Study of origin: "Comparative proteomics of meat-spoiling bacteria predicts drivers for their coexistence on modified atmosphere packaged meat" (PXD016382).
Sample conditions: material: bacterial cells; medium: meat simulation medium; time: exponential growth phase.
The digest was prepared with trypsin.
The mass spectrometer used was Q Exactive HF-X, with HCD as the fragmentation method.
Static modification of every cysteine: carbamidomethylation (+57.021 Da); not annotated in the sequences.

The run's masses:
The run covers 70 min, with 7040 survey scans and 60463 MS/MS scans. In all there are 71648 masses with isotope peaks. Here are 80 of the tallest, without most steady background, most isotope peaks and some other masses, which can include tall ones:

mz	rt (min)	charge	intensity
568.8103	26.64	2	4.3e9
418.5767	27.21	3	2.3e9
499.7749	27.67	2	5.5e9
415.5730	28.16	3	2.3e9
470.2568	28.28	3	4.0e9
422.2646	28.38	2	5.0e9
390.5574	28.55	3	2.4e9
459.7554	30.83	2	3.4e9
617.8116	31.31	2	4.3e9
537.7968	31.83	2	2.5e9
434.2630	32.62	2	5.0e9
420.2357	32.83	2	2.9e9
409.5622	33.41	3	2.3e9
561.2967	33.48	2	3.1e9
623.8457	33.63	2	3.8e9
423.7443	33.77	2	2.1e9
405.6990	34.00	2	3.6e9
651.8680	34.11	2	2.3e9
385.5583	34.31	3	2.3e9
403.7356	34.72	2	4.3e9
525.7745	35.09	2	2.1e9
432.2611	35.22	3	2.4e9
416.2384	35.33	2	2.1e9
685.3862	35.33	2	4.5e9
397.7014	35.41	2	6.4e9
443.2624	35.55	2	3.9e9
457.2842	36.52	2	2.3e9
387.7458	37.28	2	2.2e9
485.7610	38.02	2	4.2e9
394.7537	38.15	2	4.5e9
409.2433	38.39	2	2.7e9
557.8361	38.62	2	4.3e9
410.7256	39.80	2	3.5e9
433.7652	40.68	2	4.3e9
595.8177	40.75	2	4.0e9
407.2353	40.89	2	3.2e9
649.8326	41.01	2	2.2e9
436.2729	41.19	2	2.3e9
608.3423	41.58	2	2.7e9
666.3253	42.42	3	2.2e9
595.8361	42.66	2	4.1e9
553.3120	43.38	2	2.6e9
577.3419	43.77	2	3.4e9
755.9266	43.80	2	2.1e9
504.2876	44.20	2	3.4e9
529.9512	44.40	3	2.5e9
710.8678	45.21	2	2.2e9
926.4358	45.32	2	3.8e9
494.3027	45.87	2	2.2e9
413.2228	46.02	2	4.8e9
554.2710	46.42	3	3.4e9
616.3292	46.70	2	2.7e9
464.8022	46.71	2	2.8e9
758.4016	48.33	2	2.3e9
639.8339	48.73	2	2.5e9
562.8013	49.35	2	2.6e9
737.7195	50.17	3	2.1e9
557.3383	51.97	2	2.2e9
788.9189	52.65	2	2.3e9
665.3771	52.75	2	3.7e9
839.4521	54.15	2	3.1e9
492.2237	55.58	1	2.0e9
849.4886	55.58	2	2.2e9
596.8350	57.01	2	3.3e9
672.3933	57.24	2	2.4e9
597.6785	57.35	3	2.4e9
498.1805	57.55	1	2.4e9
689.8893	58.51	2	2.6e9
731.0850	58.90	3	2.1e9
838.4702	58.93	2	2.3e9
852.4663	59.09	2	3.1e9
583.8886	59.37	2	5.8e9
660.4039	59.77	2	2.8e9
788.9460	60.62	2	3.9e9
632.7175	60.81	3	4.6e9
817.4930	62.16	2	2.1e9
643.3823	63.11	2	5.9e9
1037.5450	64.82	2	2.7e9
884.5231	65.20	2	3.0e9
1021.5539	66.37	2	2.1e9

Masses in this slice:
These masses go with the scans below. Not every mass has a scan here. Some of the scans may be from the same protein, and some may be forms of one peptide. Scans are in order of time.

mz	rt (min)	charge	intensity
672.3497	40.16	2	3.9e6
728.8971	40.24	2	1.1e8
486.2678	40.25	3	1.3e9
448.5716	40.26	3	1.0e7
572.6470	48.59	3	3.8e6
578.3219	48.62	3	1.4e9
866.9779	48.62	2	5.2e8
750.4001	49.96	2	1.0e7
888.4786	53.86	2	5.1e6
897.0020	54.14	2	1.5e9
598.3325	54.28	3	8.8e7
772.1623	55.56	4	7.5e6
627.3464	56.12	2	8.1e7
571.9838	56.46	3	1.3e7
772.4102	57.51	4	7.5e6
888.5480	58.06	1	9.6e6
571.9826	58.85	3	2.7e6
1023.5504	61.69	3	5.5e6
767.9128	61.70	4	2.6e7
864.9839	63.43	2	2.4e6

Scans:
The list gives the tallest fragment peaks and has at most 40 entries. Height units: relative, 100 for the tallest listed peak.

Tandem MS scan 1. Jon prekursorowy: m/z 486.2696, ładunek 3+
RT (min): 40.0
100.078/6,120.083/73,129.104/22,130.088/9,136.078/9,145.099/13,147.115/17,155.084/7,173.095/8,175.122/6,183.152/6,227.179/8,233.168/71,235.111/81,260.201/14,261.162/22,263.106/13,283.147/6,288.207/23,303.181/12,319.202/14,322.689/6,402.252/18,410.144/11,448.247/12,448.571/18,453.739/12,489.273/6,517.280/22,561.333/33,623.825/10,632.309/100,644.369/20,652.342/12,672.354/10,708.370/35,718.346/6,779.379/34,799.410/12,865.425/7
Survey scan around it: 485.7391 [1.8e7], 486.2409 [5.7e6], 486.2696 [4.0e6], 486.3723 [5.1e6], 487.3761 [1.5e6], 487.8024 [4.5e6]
ID: LPGITEKDAEDIR
Confidence: 90%
What each peak is: 175.122 [y1], 288.207 [y2], 718.346 [y6], 623.825 [y11++], 672.354 [y12++], 448.571 [y12+++], 183.152 [a2]

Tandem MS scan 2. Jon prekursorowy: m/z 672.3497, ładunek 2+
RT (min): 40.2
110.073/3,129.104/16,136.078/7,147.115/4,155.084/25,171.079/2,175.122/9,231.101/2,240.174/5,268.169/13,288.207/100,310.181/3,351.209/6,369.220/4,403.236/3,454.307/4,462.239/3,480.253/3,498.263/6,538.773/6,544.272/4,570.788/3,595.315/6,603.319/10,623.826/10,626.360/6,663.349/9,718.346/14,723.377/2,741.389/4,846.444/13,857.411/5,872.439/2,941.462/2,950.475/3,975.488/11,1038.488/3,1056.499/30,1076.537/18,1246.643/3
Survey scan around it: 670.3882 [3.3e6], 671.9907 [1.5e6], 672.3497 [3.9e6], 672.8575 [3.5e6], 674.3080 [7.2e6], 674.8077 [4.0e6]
Against scan 1, this peptide measures about 113.10 Da lighter. Recurring here: scan 1's y1, y2, y6 and y11++.
ID: PGITEKDAEDIR
Confidence: 99%
What each peak is: 175.122 [y1], 288.207 [y2], 403.236 [y3], 603.319 [y5], 718.346 [y6], 846.444 [y7], 975.488 [y8], 1076.537 [y9], 538.773 [y9++], 595.315 [y10++], 1246.643 [y11], 623.826 [y11++], 155.084 [b2], 268.169 [b3], 369.220 [b4], 498.263 [b5], 626.360 [b6], 741.389 [b7], 1056.499 [b10], 351.209 [b4-H2O], 480.253 [b5-H2O], 723.377 [b7-H2O], 1038.488 [b10-H2O], 240.174 [a3], 663.349 [prec-H2O++], 231.101 [internal-TE]

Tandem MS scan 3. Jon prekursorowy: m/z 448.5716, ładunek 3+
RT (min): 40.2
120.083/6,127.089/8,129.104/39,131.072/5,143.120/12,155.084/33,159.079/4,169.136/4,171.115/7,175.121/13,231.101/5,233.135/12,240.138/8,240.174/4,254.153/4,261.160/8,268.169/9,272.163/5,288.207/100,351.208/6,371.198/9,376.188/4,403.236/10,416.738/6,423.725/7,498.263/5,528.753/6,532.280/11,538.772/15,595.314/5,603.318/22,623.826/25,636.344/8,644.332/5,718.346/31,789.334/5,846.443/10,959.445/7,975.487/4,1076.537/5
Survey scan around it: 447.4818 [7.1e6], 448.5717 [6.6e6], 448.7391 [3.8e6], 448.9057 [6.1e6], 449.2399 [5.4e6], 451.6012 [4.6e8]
The same neutral mass as scan 2, at another charge and at about the same time. The peaks in common include scan 2's y5, y6, y7, y8, y9, y9++, y10++ and y11++.
ID: PGITEKDAEDIR
Confidence: 99%
What each peak is: 175.121 [y1], 288.207 [y2], 403.236 [y3], 532.280 [y4], 603.318 [y5], 718.346 [y6], 846.443 [y7], 423.725 [y7++], 975.487 [y8], 1076.537 [y9], 538.772 [y9++], 595.314 [y10++], 623.826 [y11++], 155.084 [b2], 268.169 [b3], 498.263 [b5], 371.198 [b7++], 528.753 [b10++], 351.208 [b4-H2O], 127.089 [a2], 240.174 [a3], 143.120 [internal-GI-CO], 171.115 [internal-GI], 231.101 [internal-TE], 254.153 [internal-GIT-H2O], 272.163 [internal-GIT]

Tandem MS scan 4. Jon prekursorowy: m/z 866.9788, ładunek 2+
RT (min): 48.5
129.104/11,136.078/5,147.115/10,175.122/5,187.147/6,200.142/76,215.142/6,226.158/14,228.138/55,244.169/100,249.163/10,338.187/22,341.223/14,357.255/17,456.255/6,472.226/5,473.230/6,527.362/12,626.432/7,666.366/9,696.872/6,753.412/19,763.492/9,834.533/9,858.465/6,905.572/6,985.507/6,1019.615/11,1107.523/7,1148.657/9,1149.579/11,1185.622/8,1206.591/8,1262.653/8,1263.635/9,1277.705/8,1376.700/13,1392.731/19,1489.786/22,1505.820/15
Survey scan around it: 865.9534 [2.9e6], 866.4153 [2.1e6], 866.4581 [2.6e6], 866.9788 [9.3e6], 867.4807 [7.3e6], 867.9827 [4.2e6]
ID: NILDEENAAHVGIIPK
Confidence: 99%
What each peak is: 147.115 [y1], 244.169 [y2], 357.255 [y3], 527.362 [y5], 626.432 [y6], 763.492 [y7], 834.533 [y8], 905.572 [y9], 1019.615 [y10], 1148.657 [y11], 1277.705 [y12], 1392.731 [y13], 696.872 [y13++], 1505.820 [y14], 753.412 [y14++], 228.138 [b2], 341.223 [b3], 456.255 [b4], 1107.523 [b10], 1206.591 [b11], 1376.700 [b13], 1489.786 [b14], 129.104 [y1-H2O], 226.158 [y2-H2O], 200.142 [a2], 858.465 [prec-NH3++]

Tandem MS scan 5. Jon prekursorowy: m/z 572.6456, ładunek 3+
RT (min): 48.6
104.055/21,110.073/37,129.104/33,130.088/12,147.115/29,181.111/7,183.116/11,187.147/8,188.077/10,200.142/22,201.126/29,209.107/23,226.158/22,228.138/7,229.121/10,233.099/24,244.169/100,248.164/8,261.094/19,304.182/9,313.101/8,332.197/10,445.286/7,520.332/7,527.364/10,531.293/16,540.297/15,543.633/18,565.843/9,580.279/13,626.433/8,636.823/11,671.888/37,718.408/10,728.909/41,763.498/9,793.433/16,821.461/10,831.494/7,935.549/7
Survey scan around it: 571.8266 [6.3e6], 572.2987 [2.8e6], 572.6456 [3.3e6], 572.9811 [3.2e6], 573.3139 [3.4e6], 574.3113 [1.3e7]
ID: NILDEEN(-nh3)AAHVGIIPK
Confidence: 30%
What each peak is: 147.115 [y1], 244.169 [y2], 527.364 [y5], 626.433 [y6], 763.498 [y7], 228.138 [b2], 129.104 [y1-H2O], 130.088 [y1-NH3], 226.158 [y2-H2O], 200.142 [a2], 110.073 [immonium H]

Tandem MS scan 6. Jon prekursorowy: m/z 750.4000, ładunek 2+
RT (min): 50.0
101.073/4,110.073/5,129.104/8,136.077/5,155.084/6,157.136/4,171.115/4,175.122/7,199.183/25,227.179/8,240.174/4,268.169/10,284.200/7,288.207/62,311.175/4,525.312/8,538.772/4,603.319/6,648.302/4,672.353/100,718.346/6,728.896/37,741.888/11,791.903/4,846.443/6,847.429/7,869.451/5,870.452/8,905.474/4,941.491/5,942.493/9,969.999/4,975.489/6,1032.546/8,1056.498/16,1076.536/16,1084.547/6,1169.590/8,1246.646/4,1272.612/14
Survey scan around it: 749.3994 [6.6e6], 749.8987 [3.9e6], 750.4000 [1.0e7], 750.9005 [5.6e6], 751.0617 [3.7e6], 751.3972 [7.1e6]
Relative to scan 1, the neutral mass is about 43.00 Da heavier. The peaks in common include that scan's y1, y2, y6 and y12++.
ID: (carb)-LPGITEKDAEDIR
Confidence: 90%
What each peak is: 175.122 [y1], 288.207 [y2], 603.319 [y5], 718.346 [y6], 846.443 [y7], 975.489 [y8], 1076.536 [y9], 538.772 [y9++], 1246.646 [y11], 672.353 [y12++], 311.175 [b3], 525.312 [b5], 129.104 [a1], 741.888 [prec-NH3++], 155.084 [internal-PG], 171.115 [internal-GI], 268.169 [internal-PGI]

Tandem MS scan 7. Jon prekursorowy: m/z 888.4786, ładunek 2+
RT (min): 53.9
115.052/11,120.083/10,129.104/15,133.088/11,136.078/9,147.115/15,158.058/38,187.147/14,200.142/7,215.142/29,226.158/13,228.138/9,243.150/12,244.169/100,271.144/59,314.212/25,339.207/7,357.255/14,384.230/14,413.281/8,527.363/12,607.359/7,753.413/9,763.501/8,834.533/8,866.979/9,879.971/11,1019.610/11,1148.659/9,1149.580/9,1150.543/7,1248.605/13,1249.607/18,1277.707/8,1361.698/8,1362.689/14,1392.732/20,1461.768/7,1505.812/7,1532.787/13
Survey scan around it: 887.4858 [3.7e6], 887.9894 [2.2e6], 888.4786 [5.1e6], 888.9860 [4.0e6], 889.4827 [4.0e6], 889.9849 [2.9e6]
Relative to scan 4, the neutral mass is about 43.00 Da heavier. Recurring here: scan 4's y7, y8, y10, y11, y12, y13, y14 and y14++. Shifted by that mass: that scan's b2 to 271.144, b3 to 384.230, b11 to 1249.607, b14 to 1532.787.
ID: (carb)-NILDEENAAHVGIIPK
Confidence: 85%
What each peak is: 147.115 [y1], 244.169 [y2], 357.255 [y3], 527.363 [y5], 763.501 [y7], 834.533 [y8], 1019.610 [y10], 1148.659 [y11], 1277.707 [y12], 1392.732 [y13], 1505.812 [y14], 753.413 [y14++], 158.058 [b1], 271.144 [b2], 384.230 [b3], 1249.607 [b11], 1532.787 [b14], 129.104 [y1-H2O], 226.158 [y2-H2O], 243.150 [a2], 879.971 [prec-NH3++]

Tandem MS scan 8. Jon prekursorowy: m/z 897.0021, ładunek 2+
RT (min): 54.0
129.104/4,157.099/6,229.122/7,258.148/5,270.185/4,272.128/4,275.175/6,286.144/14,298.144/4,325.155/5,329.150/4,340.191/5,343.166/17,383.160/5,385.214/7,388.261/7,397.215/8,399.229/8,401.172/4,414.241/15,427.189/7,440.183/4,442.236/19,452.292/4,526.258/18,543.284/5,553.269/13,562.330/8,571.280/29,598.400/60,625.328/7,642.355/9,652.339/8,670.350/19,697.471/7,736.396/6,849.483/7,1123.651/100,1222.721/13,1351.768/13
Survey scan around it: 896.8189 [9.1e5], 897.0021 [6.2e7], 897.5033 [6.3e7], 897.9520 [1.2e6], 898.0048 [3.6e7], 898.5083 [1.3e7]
ID: GDLGVEVPAEEVPIIQK
Confidence: 99%
What each peak is: 275.175 [y2], 388.261 [y3], 598.400 [y5], 697.471 [y6], 1123.651 [y10], 562.330 [y10++], 1222.721 [y11], 1351.768 [y12], 286.144 [b3], 343.166 [b4], 442.236 [b5], 571.280 [b6], 670.350 [b7], 129.104 [y1-H2O], 325.155 [b4-H2O], 553.269 [b6-H2O], 652.339 [b7-H2O], 258.148 [a3], 414.241 [a5], 543.284 [a6], 642.355 [a7], 157.099 [internal-GV], 229.122 [internal-DL], 270.185 [internal-LGV], 298.144 [internal-PAE], 385.214 [internal-DLGV], 397.215 [internal-EVPA], 399.229 [internal-LGVE], 427.189 [internal-PAEE], 452.292 [internal-PIIQ], 526.258 [internal-PAEEV]

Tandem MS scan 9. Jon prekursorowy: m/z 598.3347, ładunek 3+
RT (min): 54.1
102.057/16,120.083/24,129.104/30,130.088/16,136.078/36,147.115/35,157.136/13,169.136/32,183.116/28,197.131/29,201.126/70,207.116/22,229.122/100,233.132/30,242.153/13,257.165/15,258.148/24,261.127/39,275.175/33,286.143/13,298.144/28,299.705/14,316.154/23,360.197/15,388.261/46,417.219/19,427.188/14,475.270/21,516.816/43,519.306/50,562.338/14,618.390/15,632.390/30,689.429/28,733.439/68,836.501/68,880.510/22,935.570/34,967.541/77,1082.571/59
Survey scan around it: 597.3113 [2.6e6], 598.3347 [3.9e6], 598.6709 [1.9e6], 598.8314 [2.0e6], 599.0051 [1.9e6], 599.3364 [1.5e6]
The same neutral mass as scan 8, in a different charge state and at about the same time. Shared peaks include that scan's b3, y2 and y3.
ID: GDLGVEVPAEEVPIIQK
Confidence: 90%
What each peak is: 147.115 [y1], 275.175 [y2], 388.261 [y3], 299.705 [y5++], 286.143 [b3], 129.104 [y1-H2O], 130.088 [y1-NH3], 257.165 [y2-H2O], 258.148 [a3], 102.057 [immonium E]

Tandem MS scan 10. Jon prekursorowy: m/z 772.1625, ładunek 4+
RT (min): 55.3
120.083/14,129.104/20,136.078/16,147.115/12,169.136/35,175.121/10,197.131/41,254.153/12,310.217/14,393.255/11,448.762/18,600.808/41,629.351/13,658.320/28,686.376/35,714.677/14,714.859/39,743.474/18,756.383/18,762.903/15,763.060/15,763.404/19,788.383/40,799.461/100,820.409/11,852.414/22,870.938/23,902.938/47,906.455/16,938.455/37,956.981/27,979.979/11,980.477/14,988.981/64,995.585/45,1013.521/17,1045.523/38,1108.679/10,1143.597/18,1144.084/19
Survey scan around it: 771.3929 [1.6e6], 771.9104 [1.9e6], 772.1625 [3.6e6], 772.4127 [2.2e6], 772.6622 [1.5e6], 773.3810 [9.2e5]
ID: KCNLLGLPVITATQM(ox)LDSMQNNPRPTR picked at isotope +1
Confidence: 99%
What each peak is: 175.121 [y1], 600.808 [y10++], 658.320 [y11++], 714.859 [y12++], 788.383 [y13++], 852.414 [y14++], 902.938 [y15++], 938.455 [y16++], 988.981 [y17++], 1045.523 [y18++], 629.351 [b5], 686.376 [b6], 799.461 [b7], 448.762 [b8++], 995.585 [b9], 1108.679 [b10], 756.383 [y13-CH4SO++], 820.409 [y14-CH4SO++], 870.938 [y15-CH4SO++], 906.455 [y16-CH4SO++], 956.981 [y17-CH4SO++], 979.979 [y17-H2O++], 980.477 [y17-NH3++], 1013.521 [y18-CH4SO++], 169.136 [internal-PV-CO], 197.131 [internal-PV], 310.217 [internal-LPV]

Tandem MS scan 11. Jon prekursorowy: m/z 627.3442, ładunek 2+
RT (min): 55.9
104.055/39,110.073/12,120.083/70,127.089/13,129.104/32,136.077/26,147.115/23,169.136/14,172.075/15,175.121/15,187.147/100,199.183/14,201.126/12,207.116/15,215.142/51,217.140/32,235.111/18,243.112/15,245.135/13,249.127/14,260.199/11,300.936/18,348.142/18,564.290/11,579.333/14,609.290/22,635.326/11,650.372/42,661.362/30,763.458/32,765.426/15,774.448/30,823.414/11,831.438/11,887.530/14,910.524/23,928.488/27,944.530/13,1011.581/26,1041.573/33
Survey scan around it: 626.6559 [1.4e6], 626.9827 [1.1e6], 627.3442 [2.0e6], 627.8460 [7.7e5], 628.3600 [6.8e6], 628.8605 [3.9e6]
ID: NGATFIAASFVR
Confidence: 99%
What each peak is: 175.121 [y1], 579.333 [y5], 650.372 [y6], 763.458 [y7], 910.524 [y8], 1011.581 [y9], 172.075 [b2], 243.112 [b3], 120.083 [immonium F]

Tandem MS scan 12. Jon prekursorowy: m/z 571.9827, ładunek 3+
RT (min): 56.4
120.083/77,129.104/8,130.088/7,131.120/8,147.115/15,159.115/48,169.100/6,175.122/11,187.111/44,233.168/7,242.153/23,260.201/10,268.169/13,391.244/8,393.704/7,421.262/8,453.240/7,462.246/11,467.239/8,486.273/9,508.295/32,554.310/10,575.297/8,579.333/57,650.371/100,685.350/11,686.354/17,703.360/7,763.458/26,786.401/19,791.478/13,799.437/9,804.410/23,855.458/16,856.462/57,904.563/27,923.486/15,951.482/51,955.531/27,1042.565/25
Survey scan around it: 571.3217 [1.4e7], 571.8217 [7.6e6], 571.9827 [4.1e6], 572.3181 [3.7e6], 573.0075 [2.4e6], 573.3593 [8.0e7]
Relative to scan 11, the neutral mass is about 460.25 Da heavier. Recurring here: scan 11's y1, y5, y6 and y7. Shifted by that mass: scan 11's b3 to 703.360 (b7 here).
ID: FGVRN(deam)GATFIAASFVR
Confidence: 95%
What each peak is: 175.122 [y1], 421.262 [y3], 508.295 [y4], 579.333 [y5], 650.371 [y6], 763.458 [y7], 575.297 [b5], 703.360 [b7], 804.410 [b8], 951.482 [b9], 685.350 [b7-H2O], 786.401 [b8-H2O], 393.704 [b8-H2O++], 467.239 [b9-H2O++], 923.486 [a9], 120.083 [immonium F]

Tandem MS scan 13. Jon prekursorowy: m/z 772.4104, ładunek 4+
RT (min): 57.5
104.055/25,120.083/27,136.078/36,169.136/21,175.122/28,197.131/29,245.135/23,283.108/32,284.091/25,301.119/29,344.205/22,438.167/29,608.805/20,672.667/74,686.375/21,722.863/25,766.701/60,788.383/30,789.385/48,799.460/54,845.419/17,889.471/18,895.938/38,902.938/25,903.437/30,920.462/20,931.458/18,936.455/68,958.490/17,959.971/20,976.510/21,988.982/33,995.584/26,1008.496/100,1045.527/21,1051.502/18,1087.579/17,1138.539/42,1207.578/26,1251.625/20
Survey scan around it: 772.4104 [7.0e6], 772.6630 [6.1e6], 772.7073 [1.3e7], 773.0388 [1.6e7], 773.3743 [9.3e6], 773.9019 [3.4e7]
ID: KCNLLGLPVITATQMLDSM(ox)QNNPRPTR picked at isotope +2
Confidence: 85%
What each peak is: 175.122 [y1], 608.805 [y10++], 722.863 [y12++], 788.383 [y13++], 902.938 [y15++], 988.982 [y17++], 1045.527 [y18++], 686.375 [b6], 799.460 [b7], 995.584 [b9], 104.055 [immonium M], 903.437 [y15++ 13C]

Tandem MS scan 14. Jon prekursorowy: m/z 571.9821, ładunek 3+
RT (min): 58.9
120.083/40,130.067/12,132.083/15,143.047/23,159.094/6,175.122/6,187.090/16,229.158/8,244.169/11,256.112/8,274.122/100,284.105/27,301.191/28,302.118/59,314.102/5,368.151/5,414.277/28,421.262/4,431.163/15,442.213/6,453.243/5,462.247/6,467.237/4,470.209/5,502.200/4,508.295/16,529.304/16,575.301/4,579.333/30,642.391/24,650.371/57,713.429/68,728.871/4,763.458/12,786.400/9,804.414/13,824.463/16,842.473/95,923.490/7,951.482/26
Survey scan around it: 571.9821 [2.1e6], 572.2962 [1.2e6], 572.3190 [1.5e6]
The same precursor as scan 12, but 2 min later. Shared peaks include scan 12's b8, b9, y1, y3, y4, y5, y6 and y7.
ID: FGVRN(deam)GATFIAASFVR
Confidence: 95%
What each peak is: 175.122 [y1], 421.262 [y3], 508.295 [y4], 579.333 [y5], 650.371 [y6], 763.458 [y7], 575.301 [b5], 804.414 [b8], 951.482 [b9], 187.090 [b2-H2O], 786.400 [b8-H2O], 467.237 [b9-H2O++], 923.490 [a9], 120.083 [immonium F]

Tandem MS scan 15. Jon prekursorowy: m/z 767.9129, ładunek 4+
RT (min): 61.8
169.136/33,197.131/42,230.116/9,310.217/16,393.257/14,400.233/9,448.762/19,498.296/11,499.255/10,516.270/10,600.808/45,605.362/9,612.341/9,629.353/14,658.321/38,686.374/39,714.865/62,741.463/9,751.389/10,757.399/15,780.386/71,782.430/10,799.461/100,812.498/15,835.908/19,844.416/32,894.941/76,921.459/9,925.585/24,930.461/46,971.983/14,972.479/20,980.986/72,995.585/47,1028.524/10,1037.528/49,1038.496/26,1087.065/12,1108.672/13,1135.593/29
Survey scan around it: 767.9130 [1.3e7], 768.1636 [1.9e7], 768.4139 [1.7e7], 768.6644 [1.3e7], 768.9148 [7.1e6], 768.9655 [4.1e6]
ID: KCNLLGLPVITATQMLDSMQNNPRPTR
Confidence: 99%
What each peak is: 600.808 [y10++], 658.321 [y11++], 714.865 [y12++], 780.386 [y13++], 844.416 [y14++], 894.941 [y15++], 930.461 [y16++], 980.986 [y17++], 1037.528 [y18++], 1087.065 [y19++], 1135.593 [y20++], 757.399 [y20+++], 516.270 [b4], 629.353 [b5], 686.374 [b6], 799.461 [b7], 400.233 [b7++], 448.762 [b8++], 995.585 [b9], 498.296 [b9++], 1108.672 [b10], 605.362 [b11++], 835.908 [y14-NH3++], 921.459 [y16-H2O++], 971.983 [y17-H2O++], 972.479 [y17-NH3++], 1028.524 [y18-H2O++], 782.430 [b7-NH3], 169.136 [internal-PV-CO], 197.131 [internal-PV], 230.116 [internal-TQ], 310.217 [internal-LPV]

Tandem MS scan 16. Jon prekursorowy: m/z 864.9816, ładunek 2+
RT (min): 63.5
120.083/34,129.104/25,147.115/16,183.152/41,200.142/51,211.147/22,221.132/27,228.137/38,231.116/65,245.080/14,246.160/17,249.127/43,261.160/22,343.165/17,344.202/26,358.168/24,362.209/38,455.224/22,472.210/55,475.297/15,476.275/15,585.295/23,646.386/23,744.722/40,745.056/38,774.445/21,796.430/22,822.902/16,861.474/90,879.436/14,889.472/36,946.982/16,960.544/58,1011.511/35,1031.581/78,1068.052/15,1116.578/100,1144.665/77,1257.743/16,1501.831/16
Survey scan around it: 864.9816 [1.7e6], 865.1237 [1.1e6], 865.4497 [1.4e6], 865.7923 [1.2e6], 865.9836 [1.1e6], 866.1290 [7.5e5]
ID: NIDEILAVSQGLMVAR
Confidence: 99%
What each peak is: 246.160 [y2], 476.275 [y4], 646.386 [y6], 774.445 [y7], 861.474 [y8], 960.544 [y9], 1031.581 [y10], 1144.665 [y11], 1257.743 [y12], 1501.831 [y14], 228.137 [b2], 343.165 [b3], 472.210 [b4], 585.295 [b5], 200.142 [a2], 344.202 [internal-LMV], 358.168 [internal-IDE]

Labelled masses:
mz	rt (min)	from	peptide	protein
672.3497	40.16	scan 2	PGITEKDAEDIR	pyk
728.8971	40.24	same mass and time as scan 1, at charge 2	LPGITEKDAEDIR	pyk
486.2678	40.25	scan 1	LPGITEKDAEDIR	pyk
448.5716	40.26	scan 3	PGITEKDAEDIR	pyk
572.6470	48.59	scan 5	NILDEEN(-nh3)AAHVGIIPK (only a guess)	pyk, if the peptide is right
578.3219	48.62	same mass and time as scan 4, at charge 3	NILDEENAAHVGIIPK	pyk
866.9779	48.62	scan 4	NILDEENAAHVGIIPK	pyk
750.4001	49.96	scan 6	(carb)-LPGITEKDAEDIR	pyk
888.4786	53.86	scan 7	(carb)-NILDEENAAHVGIIPK	pyk
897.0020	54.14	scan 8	GDLGVEVPAEEVPIIQK	pyk
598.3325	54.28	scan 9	GDLGVEVPAEEVPIIQK	pyk
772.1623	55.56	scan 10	KCNLLGLPVITATQM(ox)LDSMQNNPRPTR picked at isotope +1	pyk
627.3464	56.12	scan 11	NGATFIAASFVR	pyk
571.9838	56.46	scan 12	FGVRN(deam)GATFIAASFVR	pyk
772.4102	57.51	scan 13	KCNLLGLPVITATQMLDSM(ox)QNNPRPTR picked at isotope +2	pyk
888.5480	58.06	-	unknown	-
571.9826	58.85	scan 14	FGVRN(deam)GATFIAASFVR	pyk
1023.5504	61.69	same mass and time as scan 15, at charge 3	KCNLLGLPVITATQMLDSMQNNPRPTR	pyk
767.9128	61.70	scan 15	KCNLLGLPVITATQMLDSMQNNPRPTR	pyk
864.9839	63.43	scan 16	NIDEILAVSQGLMVAR	pyk

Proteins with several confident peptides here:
- Scans 1, 2, 3, 4, 6, 7, 8, 9, 10, 11, 12, 13, 14, 15 and 16: 8 peptides of Pyruvate kinase (pyk, A0A1D2LXA8). These scans cover residues 168-196, 206-221, 230-262 and 267-293 of its 474 residues. Scan 5 may belong here too.